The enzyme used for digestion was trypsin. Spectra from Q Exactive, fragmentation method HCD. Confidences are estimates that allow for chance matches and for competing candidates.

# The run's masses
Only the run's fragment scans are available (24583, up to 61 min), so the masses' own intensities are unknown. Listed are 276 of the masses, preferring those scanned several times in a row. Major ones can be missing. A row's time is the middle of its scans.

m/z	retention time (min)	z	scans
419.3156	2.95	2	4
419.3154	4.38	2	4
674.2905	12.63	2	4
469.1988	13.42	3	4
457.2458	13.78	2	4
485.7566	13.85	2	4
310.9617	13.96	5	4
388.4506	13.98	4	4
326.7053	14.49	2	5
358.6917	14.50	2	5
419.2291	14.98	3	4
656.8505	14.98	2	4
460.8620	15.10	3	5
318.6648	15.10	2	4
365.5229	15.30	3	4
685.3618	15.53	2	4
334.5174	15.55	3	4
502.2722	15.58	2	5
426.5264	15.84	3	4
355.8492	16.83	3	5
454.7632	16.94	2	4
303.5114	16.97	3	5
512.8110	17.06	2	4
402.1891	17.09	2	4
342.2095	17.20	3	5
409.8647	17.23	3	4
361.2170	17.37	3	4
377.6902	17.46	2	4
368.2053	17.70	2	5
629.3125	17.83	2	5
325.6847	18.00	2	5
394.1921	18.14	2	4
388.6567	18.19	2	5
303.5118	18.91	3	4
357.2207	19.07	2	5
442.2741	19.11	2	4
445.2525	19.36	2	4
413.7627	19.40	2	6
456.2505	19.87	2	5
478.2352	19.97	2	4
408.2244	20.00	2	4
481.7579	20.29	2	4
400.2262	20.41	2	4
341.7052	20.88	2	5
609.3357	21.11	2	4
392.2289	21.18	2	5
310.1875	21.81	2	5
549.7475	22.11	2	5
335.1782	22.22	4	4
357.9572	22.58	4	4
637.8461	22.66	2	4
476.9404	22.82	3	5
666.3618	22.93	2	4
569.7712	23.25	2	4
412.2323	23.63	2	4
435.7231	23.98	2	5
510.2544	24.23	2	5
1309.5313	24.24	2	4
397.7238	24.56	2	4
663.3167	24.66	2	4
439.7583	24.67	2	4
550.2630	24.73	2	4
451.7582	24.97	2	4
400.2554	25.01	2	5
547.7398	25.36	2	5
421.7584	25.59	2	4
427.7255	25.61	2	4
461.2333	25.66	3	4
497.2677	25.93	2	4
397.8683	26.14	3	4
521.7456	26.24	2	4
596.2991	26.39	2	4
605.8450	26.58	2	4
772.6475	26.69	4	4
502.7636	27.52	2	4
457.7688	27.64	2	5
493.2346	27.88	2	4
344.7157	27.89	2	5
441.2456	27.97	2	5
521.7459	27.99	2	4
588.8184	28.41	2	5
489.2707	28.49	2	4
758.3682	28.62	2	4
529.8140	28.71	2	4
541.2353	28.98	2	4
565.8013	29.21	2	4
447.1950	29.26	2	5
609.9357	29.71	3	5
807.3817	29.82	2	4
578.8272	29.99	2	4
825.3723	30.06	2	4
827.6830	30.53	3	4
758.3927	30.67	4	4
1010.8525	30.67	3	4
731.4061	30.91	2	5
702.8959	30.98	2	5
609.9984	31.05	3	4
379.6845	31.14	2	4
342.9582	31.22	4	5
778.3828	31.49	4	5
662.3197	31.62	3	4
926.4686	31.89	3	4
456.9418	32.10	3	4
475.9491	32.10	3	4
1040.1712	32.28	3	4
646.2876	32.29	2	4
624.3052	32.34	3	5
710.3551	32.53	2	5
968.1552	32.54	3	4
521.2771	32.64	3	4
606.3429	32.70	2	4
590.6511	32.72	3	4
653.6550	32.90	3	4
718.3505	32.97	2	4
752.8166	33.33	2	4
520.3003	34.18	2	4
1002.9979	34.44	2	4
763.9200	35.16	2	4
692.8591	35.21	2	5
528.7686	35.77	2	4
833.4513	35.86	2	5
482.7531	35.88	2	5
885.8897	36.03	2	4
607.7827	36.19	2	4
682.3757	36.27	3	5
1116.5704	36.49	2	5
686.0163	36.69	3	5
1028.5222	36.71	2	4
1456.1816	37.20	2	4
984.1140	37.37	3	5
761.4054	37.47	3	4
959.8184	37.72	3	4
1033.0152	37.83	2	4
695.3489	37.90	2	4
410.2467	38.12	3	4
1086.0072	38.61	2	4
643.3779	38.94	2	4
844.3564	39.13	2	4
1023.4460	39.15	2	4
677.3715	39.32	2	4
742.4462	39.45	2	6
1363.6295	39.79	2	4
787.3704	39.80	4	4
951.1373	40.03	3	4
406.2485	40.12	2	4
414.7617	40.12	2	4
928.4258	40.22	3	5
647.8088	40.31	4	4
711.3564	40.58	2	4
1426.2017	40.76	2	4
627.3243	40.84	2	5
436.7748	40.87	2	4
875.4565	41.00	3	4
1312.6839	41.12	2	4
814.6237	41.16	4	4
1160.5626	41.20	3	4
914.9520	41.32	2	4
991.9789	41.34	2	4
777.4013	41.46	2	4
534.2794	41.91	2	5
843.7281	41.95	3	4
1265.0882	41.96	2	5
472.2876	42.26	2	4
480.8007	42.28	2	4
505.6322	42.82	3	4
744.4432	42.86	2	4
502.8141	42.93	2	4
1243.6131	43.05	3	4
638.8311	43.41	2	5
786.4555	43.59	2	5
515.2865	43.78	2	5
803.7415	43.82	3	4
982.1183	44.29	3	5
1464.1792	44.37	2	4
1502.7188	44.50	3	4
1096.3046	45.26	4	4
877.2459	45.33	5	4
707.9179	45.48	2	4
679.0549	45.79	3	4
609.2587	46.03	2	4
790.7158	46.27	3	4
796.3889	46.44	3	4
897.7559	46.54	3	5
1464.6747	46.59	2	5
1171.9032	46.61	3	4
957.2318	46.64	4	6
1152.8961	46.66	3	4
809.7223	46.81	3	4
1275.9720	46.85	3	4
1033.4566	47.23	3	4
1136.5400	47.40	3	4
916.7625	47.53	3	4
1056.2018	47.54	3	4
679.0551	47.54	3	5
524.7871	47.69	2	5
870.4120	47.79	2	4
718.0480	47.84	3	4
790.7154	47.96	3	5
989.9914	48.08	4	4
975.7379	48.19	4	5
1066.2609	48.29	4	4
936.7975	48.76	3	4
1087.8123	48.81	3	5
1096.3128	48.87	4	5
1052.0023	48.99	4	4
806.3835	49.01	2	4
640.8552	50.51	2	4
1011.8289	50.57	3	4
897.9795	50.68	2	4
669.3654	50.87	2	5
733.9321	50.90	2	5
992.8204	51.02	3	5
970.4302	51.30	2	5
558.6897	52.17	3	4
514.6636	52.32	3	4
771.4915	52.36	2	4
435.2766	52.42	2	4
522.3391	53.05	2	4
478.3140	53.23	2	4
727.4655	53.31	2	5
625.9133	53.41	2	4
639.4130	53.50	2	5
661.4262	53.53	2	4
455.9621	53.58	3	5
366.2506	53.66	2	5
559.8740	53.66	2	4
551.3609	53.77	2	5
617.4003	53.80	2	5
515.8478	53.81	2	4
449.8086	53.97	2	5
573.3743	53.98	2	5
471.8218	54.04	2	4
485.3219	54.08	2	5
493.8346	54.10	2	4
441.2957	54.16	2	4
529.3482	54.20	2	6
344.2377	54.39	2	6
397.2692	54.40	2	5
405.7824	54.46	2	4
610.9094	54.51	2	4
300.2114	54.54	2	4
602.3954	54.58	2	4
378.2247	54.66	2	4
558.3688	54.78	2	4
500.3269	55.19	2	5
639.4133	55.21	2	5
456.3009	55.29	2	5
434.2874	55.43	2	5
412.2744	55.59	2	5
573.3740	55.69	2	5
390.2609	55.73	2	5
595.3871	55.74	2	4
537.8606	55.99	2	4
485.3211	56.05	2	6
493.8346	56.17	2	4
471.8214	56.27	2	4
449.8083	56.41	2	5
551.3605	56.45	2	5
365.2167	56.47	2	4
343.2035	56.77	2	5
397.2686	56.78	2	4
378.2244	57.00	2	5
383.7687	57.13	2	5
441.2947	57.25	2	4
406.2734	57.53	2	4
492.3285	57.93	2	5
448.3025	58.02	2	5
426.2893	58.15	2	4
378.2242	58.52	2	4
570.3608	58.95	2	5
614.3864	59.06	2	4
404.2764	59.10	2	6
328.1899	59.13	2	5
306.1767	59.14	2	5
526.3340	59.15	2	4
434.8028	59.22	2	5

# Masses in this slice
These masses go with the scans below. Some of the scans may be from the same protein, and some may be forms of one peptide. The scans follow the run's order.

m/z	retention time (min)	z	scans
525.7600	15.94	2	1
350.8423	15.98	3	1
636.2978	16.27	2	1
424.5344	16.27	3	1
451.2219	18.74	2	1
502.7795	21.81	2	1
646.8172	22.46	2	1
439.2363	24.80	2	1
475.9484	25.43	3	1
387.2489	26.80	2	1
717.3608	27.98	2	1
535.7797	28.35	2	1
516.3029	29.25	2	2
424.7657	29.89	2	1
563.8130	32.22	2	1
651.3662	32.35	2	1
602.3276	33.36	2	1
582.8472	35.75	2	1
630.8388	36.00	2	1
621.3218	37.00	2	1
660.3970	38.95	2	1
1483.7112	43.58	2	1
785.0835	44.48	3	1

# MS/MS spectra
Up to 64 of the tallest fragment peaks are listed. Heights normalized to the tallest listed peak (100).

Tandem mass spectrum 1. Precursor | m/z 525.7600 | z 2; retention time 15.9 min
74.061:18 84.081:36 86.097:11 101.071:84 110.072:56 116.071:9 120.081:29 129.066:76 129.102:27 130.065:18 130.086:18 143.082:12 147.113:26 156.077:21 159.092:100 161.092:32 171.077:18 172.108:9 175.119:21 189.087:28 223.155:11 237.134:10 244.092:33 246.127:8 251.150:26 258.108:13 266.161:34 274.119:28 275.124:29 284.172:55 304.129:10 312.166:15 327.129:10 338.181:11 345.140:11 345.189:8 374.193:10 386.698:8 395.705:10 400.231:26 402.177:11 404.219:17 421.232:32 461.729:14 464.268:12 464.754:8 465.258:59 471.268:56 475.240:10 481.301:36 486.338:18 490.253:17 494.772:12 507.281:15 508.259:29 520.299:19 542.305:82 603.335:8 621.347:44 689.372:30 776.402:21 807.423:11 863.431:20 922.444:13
Putative peptide: GADWTVHHK
Reliability: 99%
Peak labels: 74.061 Imm-T | 84.081 Imm-K-NH3 | 101.071 a2 | 110.072 Imm-H | 129.066 b2 | 129.102 y1-H2O | 130.086 y1-NH3 | 147.113 y1 | 159.092 Imm-W | 244.092 b3 | 266.161 y2-H2O | 284.172 y2 | 338.181 int TVH | 374.193 int VHH | 395.705 y6-NH3++ | 404.219 y6++ | 421.232 y3 | 461.729 y7++ | 475.240 int TVHH | 520.299 y4 | 603.335 y5-H2O | 621.347 y5 | 807.423 y6 | 922.444 y7

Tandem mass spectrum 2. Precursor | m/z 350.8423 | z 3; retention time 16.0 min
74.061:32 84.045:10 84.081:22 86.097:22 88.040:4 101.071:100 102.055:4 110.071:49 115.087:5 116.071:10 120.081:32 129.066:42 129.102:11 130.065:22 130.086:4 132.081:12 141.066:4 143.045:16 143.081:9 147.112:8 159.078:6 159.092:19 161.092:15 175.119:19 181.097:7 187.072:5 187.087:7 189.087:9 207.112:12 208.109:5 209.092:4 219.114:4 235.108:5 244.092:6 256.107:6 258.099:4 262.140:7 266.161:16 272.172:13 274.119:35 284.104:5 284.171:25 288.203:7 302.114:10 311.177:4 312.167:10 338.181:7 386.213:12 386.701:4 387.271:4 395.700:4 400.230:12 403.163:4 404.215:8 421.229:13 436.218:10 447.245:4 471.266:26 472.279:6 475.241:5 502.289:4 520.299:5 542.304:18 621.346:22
Same neutral mass as scan 1, in a different charge state and at about the same time. Recurring here: that scan's b2, b3, y1, y2, y3, y4, y5 and y6++.
Putative peptide: GADWTVHHK
Reliability: 99%
Peak labels: 74.061 y1++ | 84.081 Imm-K-NH3 | 88.040 Imm-D | 101.071 a2 | 110.071 Imm-H | 129.066 b2 | 129.102 y1-H2O | 130.086 y1-NH3 | 147.112 y1 | 159.092 Imm-W | 244.092 b3 | 266.161 y2-H2O | 284.171 y2 | 311.177 y5++ | 338.181 int TVH | 395.700 y6-NH3++ | 403.163 int DWT | 404.215 y6++ | 421.229 y3 | 475.241 int TVHH | 502.289 y4-H2O | 520.299 y4 | 621.346 y5

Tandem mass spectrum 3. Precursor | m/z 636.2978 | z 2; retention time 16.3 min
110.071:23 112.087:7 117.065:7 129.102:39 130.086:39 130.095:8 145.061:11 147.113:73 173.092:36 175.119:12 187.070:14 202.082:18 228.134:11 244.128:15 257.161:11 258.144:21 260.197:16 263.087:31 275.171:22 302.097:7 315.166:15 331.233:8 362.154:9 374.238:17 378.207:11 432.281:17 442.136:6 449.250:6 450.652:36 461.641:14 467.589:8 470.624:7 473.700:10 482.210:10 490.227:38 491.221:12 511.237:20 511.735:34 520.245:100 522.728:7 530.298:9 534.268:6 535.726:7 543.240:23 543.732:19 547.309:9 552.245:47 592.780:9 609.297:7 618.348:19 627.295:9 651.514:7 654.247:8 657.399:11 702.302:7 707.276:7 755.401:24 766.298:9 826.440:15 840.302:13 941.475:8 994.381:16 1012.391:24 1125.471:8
Putative peptide: SGGEDAHADTALK
Reliability: 99%
Peak labels: 110.071 Imm-H | 117.065 a2 | 129.102 y1-H2O | 130.086 y1-NH3 | 145.061 b2 | 147.113 y1 | 202.082 b3 | 260.197 y2 | 302.097 int GED | 331.233 y3 | 378.207 y7++ | 432.281 y4 | 547.309 y5 | 592.780 y12++ | 618.348 y6 | 627.295 p-H2O++ | 654.247 b7 | 707.276 b8-H2O | 755.401 y7 | 826.440 y8 | 840.302 b9 | 941.475 y9 | 994.381 b11-H2O | 1012.391 b11 | 1125.471 b12

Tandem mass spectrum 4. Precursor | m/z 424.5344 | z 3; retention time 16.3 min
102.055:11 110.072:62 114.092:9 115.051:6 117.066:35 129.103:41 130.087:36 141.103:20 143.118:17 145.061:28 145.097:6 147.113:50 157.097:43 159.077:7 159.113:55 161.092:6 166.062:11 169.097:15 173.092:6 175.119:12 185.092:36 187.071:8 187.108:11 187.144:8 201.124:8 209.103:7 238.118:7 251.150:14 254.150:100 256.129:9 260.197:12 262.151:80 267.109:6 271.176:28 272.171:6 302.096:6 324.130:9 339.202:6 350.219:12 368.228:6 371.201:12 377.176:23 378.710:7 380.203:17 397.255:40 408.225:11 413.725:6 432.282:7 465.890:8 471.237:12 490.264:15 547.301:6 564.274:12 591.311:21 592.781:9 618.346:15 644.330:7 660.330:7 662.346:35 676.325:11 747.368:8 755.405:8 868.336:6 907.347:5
Same neutral mass as scan 3, at another charge and at about the same time. The peaks in common include that scan's b2, y1, y2, y4, y6, y7 and y12++.
Putative peptide: SGGEDAHADTALK
Reliability: 99%
Peak labels: 102.055 Imm-E | 110.072 Imm-H | 117.066 a2 | 129.103 y1-H2O | 130.087 y1-NH3 | 145.061 b2 | 147.113 y1 | 260.197 y2 | 302.096 int GED | 324.130 int DAH | 413.725 y8++ | 432.282 y4 | 471.237 y9++ | 564.274 y11++ | 592.781 y12++ | 618.346 y6 | 755.405 y7

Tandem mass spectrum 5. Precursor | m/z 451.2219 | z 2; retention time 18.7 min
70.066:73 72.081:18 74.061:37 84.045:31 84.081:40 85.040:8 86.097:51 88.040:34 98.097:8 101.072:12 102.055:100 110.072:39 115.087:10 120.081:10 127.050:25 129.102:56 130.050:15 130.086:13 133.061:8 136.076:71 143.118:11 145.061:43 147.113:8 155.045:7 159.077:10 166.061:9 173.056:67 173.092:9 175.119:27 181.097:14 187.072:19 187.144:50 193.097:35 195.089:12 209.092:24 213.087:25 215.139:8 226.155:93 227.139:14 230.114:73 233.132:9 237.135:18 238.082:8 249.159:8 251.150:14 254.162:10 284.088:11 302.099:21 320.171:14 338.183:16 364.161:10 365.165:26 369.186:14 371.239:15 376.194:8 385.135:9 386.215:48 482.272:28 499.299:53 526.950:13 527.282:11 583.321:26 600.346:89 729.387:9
Putative peptide: DGETLRPN
Reliability: 99%
Peak labels: 70.066 Imm-P | 74.061 Imm-T | 84.045 Imm-E-H2O | 86.097 Imm-L/I | 88.040 a1 | 102.055 Imm-E | 133.061 y1 | 145.061 a2 | 155.045 b2-H2O | 159.077 int GE-CO | 173.056 b2 | 187.072 int GE | 187.144 int TL-CO | 213.087 y2-NH3 | 215.139 int TL | 230.114 y2 | 254.162 int RP | 284.088 b3-H2O | 302.099 b3 | 369.186 y3-NH3 | 371.239 int TLR | 376.194 b7-H2O++ | 385.135 b4-H2O | 386.215 y3 | 482.272 y4-NH3 | 499.299 y4 | 583.321 y5-NH3 | 600.346 y5 | 729.387 y6

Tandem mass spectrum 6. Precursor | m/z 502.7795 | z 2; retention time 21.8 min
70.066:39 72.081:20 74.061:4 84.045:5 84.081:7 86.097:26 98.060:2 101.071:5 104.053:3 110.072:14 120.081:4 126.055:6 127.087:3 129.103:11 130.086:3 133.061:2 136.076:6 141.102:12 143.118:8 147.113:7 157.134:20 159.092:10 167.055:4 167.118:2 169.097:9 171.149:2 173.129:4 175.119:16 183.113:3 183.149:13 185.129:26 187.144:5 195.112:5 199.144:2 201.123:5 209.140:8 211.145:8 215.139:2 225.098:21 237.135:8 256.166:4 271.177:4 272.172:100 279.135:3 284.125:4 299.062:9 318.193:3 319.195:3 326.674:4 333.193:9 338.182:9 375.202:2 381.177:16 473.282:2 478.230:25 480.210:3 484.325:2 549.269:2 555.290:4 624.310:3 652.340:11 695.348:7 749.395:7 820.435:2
Putative peptide: AIAPPPADPR
Reliability: 99%
Peak labels: 70.066 Imm-P | 86.097 Imm-L/I | 141.102 int AP-CO | 157.134 a2 | 167.118 b2-H2O | 169.097 int AP | 175.119 y1 | 185.129 b2 | 195.112 int PP | 256.166 b3 | 272.172 y2 | 284.125 int PAD | 326.674 y6++ | 375.202 y7++ | 381.177 int PPAD | 478.230 int PPPAD | 555.290 y5 | 652.340 y6 | 749.395 y7 | 820.435 y8

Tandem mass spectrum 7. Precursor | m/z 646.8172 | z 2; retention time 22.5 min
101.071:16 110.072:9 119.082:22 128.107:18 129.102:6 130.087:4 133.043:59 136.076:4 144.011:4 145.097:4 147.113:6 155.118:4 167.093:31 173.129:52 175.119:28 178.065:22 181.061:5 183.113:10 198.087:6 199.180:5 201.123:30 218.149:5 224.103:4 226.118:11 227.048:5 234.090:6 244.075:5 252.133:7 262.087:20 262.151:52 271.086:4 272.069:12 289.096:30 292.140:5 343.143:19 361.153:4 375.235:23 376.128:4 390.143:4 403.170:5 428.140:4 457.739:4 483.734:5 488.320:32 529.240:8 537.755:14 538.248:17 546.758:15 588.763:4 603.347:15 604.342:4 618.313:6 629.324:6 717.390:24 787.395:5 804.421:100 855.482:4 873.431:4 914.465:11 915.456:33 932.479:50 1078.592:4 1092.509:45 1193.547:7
Putative peptide: VTC[Carbamidomethyl]QSNDLISR
Reliability: 99%
Peak labels: 101.071 Imm-Q | 133.043 Imm-C(cam) | 173.129 a2 | 175.119 y1 | 183.113 b2-H2O | 201.123 b2 | 234.090 int TC[Carbamidomethyl]-CO | 244.075 int TC[Carbamidomethyl]-H2O | 262.087 int TC[Carbamidomethyl] | 262.151 y2 | 289.096 int C[Carbamidomethyl]Q | 343.143 b3-H2O | 361.153 b3 | 375.235 y3 | 376.128 int C[Carbamidomethyl]QS | 390.143 int TC[Carbamidomethyl]Q | 457.739 y8-H2O++ | 488.320 y4 | 537.755 y9-H2O++ | 538.248 y9-NH3++ | 546.758 y9++ | 588.763 y10-NH3++ | 603.347 y5 | 717.390 y6 | 787.395 y7-NH3 | 804.421 y7 | 914.465 y8-H2O | 915.456 y8-NH3 | 932.479 y8 | 1092.509 y9 | 1193.547 y10

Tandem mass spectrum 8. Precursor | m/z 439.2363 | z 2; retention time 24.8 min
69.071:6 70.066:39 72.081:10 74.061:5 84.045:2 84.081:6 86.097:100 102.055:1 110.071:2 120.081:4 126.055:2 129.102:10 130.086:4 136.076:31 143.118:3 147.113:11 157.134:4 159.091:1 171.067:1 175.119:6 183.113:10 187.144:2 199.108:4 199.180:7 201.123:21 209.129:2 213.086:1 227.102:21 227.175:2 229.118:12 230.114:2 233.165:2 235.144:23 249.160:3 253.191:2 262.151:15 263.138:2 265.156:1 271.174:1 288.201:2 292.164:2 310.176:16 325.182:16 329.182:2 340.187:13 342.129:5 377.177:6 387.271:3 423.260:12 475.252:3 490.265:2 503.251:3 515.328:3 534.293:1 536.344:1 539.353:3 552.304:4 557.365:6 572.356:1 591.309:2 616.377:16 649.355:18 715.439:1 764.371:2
Putative peptide: IDPEIYK
Reliability: 99%
Peak labels: 70.066 Imm-P | 84.045 Imm-E-H2O | 84.081 Imm-K-NH3 | 86.097 Imm-L/I | 102.055 Imm-E | 129.102 y1-H2O | 130.086 y1-NH3 | 136.076 Imm-Y | 147.113 y1 | 199.108 int PE-CO | 201.123 a2 | 213.086 int DP | 227.102 int PE | 229.118 b2 | 292.164 y2-H2O | 310.176 y2 | 325.182 y5++ | 340.187 int PEI | 342.129 int DPE | 423.260 y3 | 503.251 int PEIY | 534.293 y4-H2O | 552.304 y4 | 649.355 y5

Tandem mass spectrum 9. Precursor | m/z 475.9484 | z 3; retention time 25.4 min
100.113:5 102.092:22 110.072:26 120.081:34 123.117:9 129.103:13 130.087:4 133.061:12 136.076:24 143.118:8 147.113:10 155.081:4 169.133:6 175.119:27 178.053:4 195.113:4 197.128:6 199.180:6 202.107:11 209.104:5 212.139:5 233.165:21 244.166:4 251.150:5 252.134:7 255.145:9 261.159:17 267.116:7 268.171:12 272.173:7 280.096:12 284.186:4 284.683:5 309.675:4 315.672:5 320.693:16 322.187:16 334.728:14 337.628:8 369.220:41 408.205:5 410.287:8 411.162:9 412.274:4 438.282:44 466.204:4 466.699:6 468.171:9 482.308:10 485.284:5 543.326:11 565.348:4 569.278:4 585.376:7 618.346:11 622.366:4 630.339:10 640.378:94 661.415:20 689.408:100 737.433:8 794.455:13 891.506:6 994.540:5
Putative peptide: RPLAPPGPPGTLPR
Reliability: 99%
Peak labels: 155.081 int PG | 175.119 y1 | 195.113 int PP | 252.134 int PPG | 255.145 y2-NH3 | 268.171 b5++ | 272.173 y2 | 320.693 y6++ | 369.220 y7++ | 410.287 a4 | 438.282 b4 | 543.326 y5 | 622.366 y6-H2O | 640.378 y6 | 661.415 a7 | 689.408 b7 | 737.433 y7 | 794.455 y8 | 891.506 y9

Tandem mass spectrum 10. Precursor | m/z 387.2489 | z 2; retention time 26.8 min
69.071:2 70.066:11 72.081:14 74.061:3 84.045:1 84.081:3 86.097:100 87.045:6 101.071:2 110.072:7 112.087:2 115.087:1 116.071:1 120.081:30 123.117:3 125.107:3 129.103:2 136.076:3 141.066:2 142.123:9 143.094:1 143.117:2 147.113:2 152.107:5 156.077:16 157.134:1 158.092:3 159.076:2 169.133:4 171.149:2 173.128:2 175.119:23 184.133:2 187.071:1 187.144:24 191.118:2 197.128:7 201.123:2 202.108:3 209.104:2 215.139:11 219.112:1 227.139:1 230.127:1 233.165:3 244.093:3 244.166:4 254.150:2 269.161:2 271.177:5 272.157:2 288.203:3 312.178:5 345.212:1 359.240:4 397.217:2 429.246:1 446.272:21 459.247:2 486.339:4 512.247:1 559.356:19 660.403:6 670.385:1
Putative peptide: LTISALR
Reliability: 99%
Peak labels: 74.061 Imm-T | 86.097 Imm-L/I | 112.087 Imm-R-NH3 | 141.066 int SA-H2O | 158.092 y1-NH3 | 159.076 int SA | 173.128 int IS-CO | 175.119 y1 | 187.144 a2 | 197.128 b2-H2O | 201.123 int IS | 215.139 b2 | 271.177 y2-NH3 | 288.203 y2 | 359.240 y3 | 429.246 y4-NH3 | 446.272 y4 | 559.356 y5 | 660.403 y6

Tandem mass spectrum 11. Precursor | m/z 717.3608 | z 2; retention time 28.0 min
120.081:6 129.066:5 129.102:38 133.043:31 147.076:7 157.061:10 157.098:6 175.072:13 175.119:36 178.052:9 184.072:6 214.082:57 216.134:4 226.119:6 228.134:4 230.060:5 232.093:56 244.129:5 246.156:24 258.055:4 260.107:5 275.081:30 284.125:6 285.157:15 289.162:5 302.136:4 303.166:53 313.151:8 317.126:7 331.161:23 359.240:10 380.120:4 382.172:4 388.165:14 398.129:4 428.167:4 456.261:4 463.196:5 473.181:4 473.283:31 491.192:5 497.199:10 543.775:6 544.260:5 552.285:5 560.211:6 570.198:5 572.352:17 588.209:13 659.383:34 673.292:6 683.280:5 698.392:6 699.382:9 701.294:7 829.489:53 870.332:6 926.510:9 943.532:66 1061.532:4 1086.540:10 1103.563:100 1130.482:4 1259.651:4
Putative peptide: SSGVC[Carbamidomethyl]NLGSVNLAR
Reliability: 99%
Peak labels: 129.102 int GV-CO | 133.043 Imm-C(cam) | 147.076 a2 | 157.061 b2-H2O | 157.098 int GV | 175.072 b2 | 175.119 y1 | 214.082 b3-H2O | 226.119 int SGV-H2O | 228.134 int NL | 232.093 b3 | 244.129 int SGV | 246.156 y2 | 260.107 int VC[Carbamidomethyl] | 275.081 int C[Carbamidomethyl]N | 285.157 int NLG | 303.166 a4 | 313.151 b4-H2O | 317.126 int GVC[Carbamidomethyl] | 331.161 b4 | 359.240 y3 | 388.165 int C[Carbamidomethyl]NL | 456.261 y4-NH3 | 463.196 a5 | 473.181 b5-H2O | 473.283 y4 | 491.192 b5 | 543.775 y10-NH3++ | 552.285 y10++ | 572.352 y5 | 588.209 b6-NH3 | 659.383 y6 | 698.392 y7-H2O | 699.382 y7-NH3 | 701.294 b7-NH3 | 829.489 y8 | 926.510 y9-NH3 | 943.532 y9 | 1086.540 y10-NH3 | 1103.563 y10 | 1259.651 y12

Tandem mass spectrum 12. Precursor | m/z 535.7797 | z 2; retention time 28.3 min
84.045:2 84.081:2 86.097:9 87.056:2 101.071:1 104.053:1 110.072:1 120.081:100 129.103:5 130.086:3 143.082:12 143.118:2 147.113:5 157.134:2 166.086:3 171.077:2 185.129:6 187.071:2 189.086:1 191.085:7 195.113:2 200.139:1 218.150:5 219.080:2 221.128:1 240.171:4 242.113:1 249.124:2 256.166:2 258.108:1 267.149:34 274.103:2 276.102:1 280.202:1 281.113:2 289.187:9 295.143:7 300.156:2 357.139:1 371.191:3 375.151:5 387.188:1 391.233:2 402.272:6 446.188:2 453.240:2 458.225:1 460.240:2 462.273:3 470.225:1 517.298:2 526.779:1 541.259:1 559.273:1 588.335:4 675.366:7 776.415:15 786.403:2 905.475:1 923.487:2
Putative peptide: FFTSADIAAK
Reliability: 99%
Peak labels: 84.081 Imm-K-NH3 | 86.097 Imm-L/I | 120.081 Imm-F | 129.103 y1-H2O | 130.086 y1-NH3 | 143.082 int AA | 147.113 y1 | 157.134 int IA-CO | 171.077 int TS-H2O | 185.129 int IA | 187.071 int AD | 189.086 int TS | 200.139 y2-H2O | 218.150 y2 | 221.128 int FT-CO | 249.124 int FT | 256.166 int IAA | 267.149 a2 | 274.103 int SAD | 289.187 y3 | 295.143 b2 | 300.156 int ADI | 371.191 int ADIA | 375.151 int TSAD | 387.188 int SADI | 402.272 y4 | 453.240 y9-H2O++ | 517.298 y5 | 526.779 p-H2O++ | 588.335 y6 | 675.366 y7 | 776.415 y8 | 905.475 y9-H2O | 923.487 y9

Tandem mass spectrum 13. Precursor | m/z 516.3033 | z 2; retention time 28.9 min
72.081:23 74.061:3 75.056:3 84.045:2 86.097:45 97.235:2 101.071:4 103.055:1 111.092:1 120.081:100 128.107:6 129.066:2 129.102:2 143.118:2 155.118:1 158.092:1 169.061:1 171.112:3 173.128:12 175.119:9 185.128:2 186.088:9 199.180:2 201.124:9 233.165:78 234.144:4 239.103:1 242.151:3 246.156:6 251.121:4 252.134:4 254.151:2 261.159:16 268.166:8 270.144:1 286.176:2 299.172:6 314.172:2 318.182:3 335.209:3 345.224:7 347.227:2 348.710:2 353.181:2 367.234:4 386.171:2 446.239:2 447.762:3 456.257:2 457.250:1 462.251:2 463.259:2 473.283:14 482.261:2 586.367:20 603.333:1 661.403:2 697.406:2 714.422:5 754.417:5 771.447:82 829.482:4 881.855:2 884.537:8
Putative peptide: FLGQLQVAR
Reliability: 99%
Peak labels: 72.081 Imm-V | 84.045 Imm-Q-NH3 | 86.097 Imm-L/I | 101.071 Imm-Q | 120.081 Imm-F | 143.118 int LG-CO | 158.092 y1-NH3 | 171.112 int LG | 175.119 y1 | 186.088 int GQ | 233.165 a2 | 242.151 int QL | 246.156 y2 | 261.159 b2 | 299.172 int LGQ | 318.182 b3 | 345.224 y3 | 446.239 b4 | 456.257 y4-NH3 | 473.283 y4 | 586.367 y5 | 714.422 y6 | 754.417 y7-NH3 | 771.447 y7 | 884.537 y8

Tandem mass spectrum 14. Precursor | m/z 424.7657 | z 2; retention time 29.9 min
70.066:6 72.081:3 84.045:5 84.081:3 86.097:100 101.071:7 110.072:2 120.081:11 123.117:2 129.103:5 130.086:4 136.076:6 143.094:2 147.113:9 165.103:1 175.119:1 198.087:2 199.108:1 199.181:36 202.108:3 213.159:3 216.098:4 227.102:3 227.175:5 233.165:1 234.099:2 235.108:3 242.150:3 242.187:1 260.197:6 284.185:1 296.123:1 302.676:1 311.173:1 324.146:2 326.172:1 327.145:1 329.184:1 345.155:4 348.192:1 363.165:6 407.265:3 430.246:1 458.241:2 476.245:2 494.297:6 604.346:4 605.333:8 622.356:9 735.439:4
Putative peptide: LLQSFLK
Reliability: 99%
Peak labels: 84.045 Imm-Q-NH3 | 84.081 Imm-K-NH3 | 86.097 Imm-L/I | 101.071 Imm-Q | 120.081 Imm-F | 129.103 y1-H2O | 130.086 y1-NH3 | 147.113 y1 | 198.087 int QS-H2O | 199.181 a2 | 216.098 int QS | 227.175 b2 | 235.108 int SF | 242.150 int LQ | 242.187 y2-H2O | 260.197 y2 | 302.676 y5-H2O++ | 311.173 int LQS-H2O | 329.184 int LQS | 345.155 int QSF-H2O | 348.192 int SFL | 363.165 int QSF | 407.265 y3 | 494.297 y4 | 604.346 y5-H2O | 605.333 y5-NH3 | 622.356 y5 | 735.439 y6

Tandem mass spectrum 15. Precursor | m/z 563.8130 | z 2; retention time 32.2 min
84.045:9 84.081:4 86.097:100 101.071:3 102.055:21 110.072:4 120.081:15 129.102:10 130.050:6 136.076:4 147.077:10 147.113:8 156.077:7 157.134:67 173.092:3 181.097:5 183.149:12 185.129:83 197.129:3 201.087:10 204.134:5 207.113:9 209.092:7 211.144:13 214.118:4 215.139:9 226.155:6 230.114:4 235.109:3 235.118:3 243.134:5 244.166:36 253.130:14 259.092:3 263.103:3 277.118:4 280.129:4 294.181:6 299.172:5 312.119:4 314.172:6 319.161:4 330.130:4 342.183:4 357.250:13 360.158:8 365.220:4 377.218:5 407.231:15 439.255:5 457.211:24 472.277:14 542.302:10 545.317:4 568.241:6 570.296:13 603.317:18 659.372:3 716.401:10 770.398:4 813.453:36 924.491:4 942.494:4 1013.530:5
Putative peptide: LAEPLMDLPK
Reliability: 99%
Peak labels: 84.045 Imm-E-H2O | 84.081 Imm-K-NH3 | 86.097 Imm-L/I | 102.055 Imm-E | 129.102 y1-H2O | 147.113 y1 | 157.134 a2 | 173.092 int AE-CO | 183.149 int PL-CO | 185.129 b2 | 201.087 int AE | 211.144 int PL | 226.155 y2-H2O | 244.166 y2 | 314.172 b3 | 342.183 int PLM | 357.250 y3 | 360.158 int LMD | 407.231 y7++ | 457.211 int PLMD | 472.277 y4 | 570.296 int PLMDL | 603.317 y5 | 716.401 y6 | 813.453 y7 | 924.491 y8-H2O | 942.494 y8 | 1013.530 y9

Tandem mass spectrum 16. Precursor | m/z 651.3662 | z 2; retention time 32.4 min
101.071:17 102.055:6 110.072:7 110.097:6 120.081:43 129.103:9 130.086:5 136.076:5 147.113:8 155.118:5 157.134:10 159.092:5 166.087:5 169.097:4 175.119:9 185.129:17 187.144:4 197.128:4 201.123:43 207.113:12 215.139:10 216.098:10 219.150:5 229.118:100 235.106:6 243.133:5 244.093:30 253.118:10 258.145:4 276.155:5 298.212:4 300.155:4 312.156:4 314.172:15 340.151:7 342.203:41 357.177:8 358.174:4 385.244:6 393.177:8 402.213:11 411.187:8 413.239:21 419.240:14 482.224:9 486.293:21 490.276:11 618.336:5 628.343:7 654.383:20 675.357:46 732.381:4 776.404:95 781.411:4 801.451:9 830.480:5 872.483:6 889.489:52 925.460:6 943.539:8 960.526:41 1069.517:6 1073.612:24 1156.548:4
Putative peptide: VELAITGQAPFR
Reliability: 99%
Peak labels: 101.071 Imm-Q | 102.055 Imm-E | 120.081 Imm-F | 157.134 int LA-CO | 169.097 int AP | 175.119 y1 | 185.129 int LA | 187.144 int IT-CO | 197.128 int IT-H2O | 201.123 a2 | 215.139 int IT | 229.118 b2 | 243.133 int EL | 298.212 int LAI | 314.172 int ELA | 342.203 b3 | 358.174 int TGQA | 385.244 a4 | 402.213 y3-NH3 | 413.239 b4 | 419.240 y3 | 490.276 y4 | 618.336 y5 | 675.357 y6 | 776.404 y7 | 889.489 y8 | 960.526 y9 | 1073.612 y10

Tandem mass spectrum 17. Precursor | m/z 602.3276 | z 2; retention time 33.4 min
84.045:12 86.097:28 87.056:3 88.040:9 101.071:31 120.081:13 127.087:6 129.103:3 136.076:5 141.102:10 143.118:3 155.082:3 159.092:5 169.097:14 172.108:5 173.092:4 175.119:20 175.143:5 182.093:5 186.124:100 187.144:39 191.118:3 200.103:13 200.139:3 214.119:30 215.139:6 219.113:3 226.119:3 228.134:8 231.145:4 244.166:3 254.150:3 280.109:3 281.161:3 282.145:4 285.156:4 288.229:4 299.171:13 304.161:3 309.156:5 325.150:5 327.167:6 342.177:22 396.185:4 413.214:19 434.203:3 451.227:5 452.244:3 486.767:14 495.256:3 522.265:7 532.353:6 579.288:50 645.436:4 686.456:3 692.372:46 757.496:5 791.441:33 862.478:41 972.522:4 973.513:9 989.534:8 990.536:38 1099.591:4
Putative peptide: NVQAVLGAFER
Reliability: 99%
Peak labels: 84.045 Imm-E-H2O | 86.097 Imm-L/I | 87.056 a1 | 101.071 Imm-Q | 120.081 Imm-F | 172.108 int QA-CO | 175.119 y1 | 186.124 a2 | 191.118 int AF-CO | 200.103 int QA | 200.139 int VQ-CO | 214.119 b2 | 219.113 int AF | 228.134 int VQ | 299.171 int VQA | 304.161 y2 | 325.150 b3-NH3 | 342.177 b3 | 396.185 b4-NH3 | 413.214 b4 | 434.203 y3-NH3 | 451.227 y3 | 486.767 y9-H2O++ | 495.256 b5-NH3 | 522.265 y4 | 579.288 y5 | 692.372 y6 | 791.441 y7 | 862.478 y8 | 972.522 y9-H2O | 973.513 y9-NH3 | 990.536 y9

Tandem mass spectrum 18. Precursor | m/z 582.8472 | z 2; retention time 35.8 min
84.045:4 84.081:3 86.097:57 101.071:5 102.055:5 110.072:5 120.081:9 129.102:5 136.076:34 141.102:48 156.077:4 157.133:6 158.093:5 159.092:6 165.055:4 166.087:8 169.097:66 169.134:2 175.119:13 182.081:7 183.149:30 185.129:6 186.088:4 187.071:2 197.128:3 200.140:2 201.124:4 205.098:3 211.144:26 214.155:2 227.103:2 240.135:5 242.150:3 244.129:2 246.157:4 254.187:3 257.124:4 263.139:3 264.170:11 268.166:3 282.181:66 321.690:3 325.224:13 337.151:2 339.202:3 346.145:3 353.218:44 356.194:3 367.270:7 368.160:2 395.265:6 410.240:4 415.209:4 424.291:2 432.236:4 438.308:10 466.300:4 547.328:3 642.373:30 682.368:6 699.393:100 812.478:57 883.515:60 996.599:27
Putative peptide: APLAIGPLWAR
Reliability: 99%
Peak labels: 86.097 Imm-L/I | 141.102 a2 | 157.133 int LA-CO | 158.093 y1-NH3 | 159.092 Imm-W | 169.097 b2 | 175.119 y1 | 183.149 int PL-CO | 185.129 int LA | 211.144 int PL | 242.150 int AIG | 246.157 y2 | 254.187 a3 | 264.170 b3-H2O | 268.166 int IGP | 282.181 b3 | 321.690 y5++ | 325.224 a4 | 339.202 int AIGP | 353.218 b4 | 395.265 int PLAI | 415.209 y3-NH3 | 432.236 y3 | 438.308 a5 | 466.300 b5 | 547.328 y10++ | 642.373 y5 | 682.368 y6-NH3 | 699.393 y6 | 812.478 y7 | 883.515 y8 | 996.599 y9

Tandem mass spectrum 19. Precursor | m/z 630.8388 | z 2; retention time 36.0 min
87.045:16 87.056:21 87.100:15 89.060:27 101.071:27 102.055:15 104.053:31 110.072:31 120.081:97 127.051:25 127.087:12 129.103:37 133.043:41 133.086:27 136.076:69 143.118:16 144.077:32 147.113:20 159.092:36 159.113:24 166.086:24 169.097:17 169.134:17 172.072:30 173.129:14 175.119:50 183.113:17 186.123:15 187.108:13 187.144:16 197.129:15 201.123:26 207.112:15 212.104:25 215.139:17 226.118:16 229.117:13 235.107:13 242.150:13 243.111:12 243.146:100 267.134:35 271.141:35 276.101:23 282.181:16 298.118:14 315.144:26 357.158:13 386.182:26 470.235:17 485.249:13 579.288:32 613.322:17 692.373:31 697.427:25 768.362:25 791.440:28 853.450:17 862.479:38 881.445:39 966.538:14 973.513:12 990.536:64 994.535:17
Against scan 17, the neutral mass is about 57.02 Da heavier. Recurring here: that scan's y1, y5, y6, y7, y8 and y9. Moved by the same mass: scan 17's b2 to 271.141, b4 to 470.235.
Putative peptide: [Carbamidomethyl]-NVQAVLGAFER
Reliability: 90%
Peak labels: 87.056 Imm-N | 101.071 Imm-Q | 102.055 Imm-E | 120.081 Imm-F | 144.077 a1 | 172.072 b1 | 175.119 y1 | 242.150 int LGA | 243.146 a2 | 271.141 b2 | 470.235 b4 | 579.288 y5 | 692.373 y6 | 791.440 y7 | 862.479 y8 | 973.513 y9-NH3 | 990.536 y9

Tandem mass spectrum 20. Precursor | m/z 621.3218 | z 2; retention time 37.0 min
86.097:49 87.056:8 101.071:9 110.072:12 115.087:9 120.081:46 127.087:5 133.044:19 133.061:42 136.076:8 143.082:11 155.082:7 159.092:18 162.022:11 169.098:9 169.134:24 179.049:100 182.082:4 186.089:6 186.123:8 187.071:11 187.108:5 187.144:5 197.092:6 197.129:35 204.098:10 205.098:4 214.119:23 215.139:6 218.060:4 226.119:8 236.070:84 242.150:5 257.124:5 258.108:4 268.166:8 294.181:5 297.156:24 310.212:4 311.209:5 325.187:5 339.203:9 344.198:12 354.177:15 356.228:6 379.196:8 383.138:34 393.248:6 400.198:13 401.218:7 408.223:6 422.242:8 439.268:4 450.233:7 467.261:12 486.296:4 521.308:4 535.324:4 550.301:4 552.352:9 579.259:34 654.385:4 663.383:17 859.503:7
Putative peptide: LGPAQPVPVFGC[Carbamidomethyl]
Reliability: 99%
Peak labels: 86.097 Imm-L/I | 101.071 Imm-Q | 120.081 Imm-F | 127.087 int GP-CO | 133.044 Imm-C(cam) | 155.082 int GP | 169.098 int PA | 169.134 int PV-CO | 179.049 y1 | 197.129 int PV | 205.098 int FG | 218.060 y2-H2O | 226.119 int QP | 236.070 y2 | 268.166 b3 | 294.181 int PVP | 297.156 int PAQ | 311.209 a4 | 325.187 int QPV | 339.203 b4 | 344.198 int PVF | 354.177 int GPAQ | 383.138 y3 | 393.248 int PVPV | 401.218 int PVFG | 422.242 int QPVP | 439.268 a5 | 450.233 b5-NH3 | 467.261 b5 | 579.259 y5 | 663.383 b7 | 859.503 b9

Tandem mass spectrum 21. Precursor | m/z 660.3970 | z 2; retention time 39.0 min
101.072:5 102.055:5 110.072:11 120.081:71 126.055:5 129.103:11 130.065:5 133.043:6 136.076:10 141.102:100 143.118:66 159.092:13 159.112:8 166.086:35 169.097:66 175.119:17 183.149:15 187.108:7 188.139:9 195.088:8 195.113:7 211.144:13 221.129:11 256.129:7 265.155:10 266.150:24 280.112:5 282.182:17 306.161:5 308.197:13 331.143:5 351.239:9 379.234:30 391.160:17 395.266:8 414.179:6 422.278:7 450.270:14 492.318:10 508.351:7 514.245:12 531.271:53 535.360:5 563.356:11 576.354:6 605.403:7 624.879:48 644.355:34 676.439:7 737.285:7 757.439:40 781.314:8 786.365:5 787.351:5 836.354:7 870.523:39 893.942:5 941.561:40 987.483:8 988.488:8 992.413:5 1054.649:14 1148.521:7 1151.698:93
Putative peptide: APPLALLLPMQR
Reliability: 99%
Peak labels: 101.072 Imm-Q | 141.102 a2 | 169.097 b2 | 175.119 y1 | 183.149 int PL-CO | 195.113 int PP | 211.144 int PL | 266.150 b3 | 282.182 int PLA | 308.197 int PPL | 351.239 a4 | 379.234 b4 | 395.266 int PLAL | 422.278 a5 | 450.270 b5 | 492.318 int PPLAL | 508.351 int PLALL | 514.245 y4-NH3 | 531.271 y4 | 535.360 a6 | 563.356 b6 | 576.354 y10++ | 605.403 int PPLALL | 624.879 y11++ | 644.355 y5 | 676.439 b7 | 757.439 y6 | 870.523 y7 | 941.561 y8 | 1054.649 y9 | 1151.698 y10

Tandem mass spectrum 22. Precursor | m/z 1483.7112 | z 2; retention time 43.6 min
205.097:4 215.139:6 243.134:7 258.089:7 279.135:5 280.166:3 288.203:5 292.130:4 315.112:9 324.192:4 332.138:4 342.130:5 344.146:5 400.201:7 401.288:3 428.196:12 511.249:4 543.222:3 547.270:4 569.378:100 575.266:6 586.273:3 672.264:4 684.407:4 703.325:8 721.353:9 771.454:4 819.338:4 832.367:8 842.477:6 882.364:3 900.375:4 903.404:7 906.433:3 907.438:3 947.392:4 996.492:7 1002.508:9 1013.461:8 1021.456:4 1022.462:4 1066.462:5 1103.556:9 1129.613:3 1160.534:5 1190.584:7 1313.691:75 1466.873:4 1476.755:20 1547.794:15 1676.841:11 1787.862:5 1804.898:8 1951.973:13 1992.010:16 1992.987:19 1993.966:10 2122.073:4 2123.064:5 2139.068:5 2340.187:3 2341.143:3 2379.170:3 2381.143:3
Putative peptide: ELVEDPC[Carbamidomethyl]GLFQEAYPLTC[Carbamidomethyl]ASDPALLR at M+2
Reliability: 99%
Peak labels: 215.139 a2 | 243.134 b2 | 288.203 y2 | 315.112 int PC[Carbamidomethyl]G | 324.192 b3-H2O | 342.130 int EDP | 344.146 int VED | 401.288 y3 | 428.196 int PC[Carbamidomethyl]GL | 569.378 y5 | 575.266 int PC[Carbamidomethyl]GLF | 586.273 b5 | 684.407 y6 | 703.325 int PC[Carbamidomethyl]GLFQ | 842.477 y8 | 882.364 b8-H2O | 900.375 b8 | 1002.508 y9 | 1013.461 b9 | 1103.556 y10 | 1160.534 b10 | 1313.691 y12 | 1476.755 y13 | 1547.794 y14 | 1676.841 y15 | 1787.862 y16-NH3 | 1804.898 y16 | 1951.973 y17 | 2122.073 y19 | 2123.064 y19 13C | 2379.170 y21

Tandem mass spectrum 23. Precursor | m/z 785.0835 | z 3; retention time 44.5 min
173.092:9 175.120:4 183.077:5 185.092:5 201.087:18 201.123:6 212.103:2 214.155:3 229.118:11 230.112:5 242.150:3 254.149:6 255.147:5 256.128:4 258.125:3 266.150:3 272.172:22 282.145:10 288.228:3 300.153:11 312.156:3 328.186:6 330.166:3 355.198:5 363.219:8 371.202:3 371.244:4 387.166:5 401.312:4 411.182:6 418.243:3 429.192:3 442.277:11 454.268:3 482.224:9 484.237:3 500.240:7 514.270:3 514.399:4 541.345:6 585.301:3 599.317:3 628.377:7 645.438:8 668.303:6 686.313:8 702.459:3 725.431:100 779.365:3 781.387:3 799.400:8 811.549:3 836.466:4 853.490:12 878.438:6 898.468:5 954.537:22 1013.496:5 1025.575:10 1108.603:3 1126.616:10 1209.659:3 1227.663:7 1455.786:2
Putative peptide: EAVEAWLVDLTTATQPSVAVPR
Reliability: 99%
Peak labels: 173.092 a2 | 175.120 y1 | 183.077 b2-H2O | 185.092 int PS | 201.087 b2 | 201.123 int VE-CO | 212.103 int TQ-H2O | 229.118 int VE | 230.112 int TQ | 255.147 y2-NH3 | 258.125 int AW | 272.172 y2 | 282.145 b3-H2O | 300.153 b3 | 312.156 int DLT-H2O | 328.186 int LVD | 330.166 int DLT | 355.198 int PSVA | 363.219 y7++ | 371.244 y3 | 387.166 int EAW | 418.243 y8-H2O++ | 442.277 y4 | 454.268 int PSVAV | 482.224 b5-H2O | 500.240 b5 | 514.270 int WLVD | 541.345 y5 | 628.377 y6 | 668.303 b6-H2O | 686.313 b6 | 725.431 y7 | 781.387 b7-H2O | 799.400 b7 | 836.466 y8-NH3 | 853.490 y8 | 898.468 b8 | 954.537 y9 | 1013.496 b9 | 1025.575 y10 | 1108.603 y11-H2O | 1126.616 y11 | 1209.659 y12-H2O | 1227.663 y12 | 1455.786 y14

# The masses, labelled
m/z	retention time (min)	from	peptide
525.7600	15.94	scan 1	GADWTVHHK
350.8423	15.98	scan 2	GADWTVHHK
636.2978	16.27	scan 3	SGGEDAHADTALK
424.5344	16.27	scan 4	SGGEDAHADTALK
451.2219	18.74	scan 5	DGETLRPN
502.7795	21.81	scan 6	AIAPPPADPR
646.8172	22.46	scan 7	VTC[Carbamidomethyl]QSNDLISR
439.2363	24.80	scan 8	IDPEIYK
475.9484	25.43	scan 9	RPLAPPGPPGTLPR
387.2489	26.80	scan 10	LTISALR
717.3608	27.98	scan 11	SSGVC[Carbamidomethyl]NLGSVNLAR
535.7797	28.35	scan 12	FFTSADIAAK
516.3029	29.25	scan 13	FLGQLQVAR
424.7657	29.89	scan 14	LLQSFLK
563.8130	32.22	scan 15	LAEPLMDLPK
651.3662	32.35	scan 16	VELAITGQAPFR
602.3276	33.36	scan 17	NVQAVLGAFER
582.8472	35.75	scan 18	APLAIGPLWAR
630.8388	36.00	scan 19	[Carbamidomethyl]-NVQAVLGAFER
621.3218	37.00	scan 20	LGPAQPVPVFGC[Carbamidomethyl]
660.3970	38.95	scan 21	APPLALLLPMQR
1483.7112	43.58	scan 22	ELVEDPC[Carbamidomethyl]GLFQEAYPLTC[Carbamidomethyl]ASDPALLR at M+2
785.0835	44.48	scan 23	EAVEAWLVDLTTATQPSVAVPR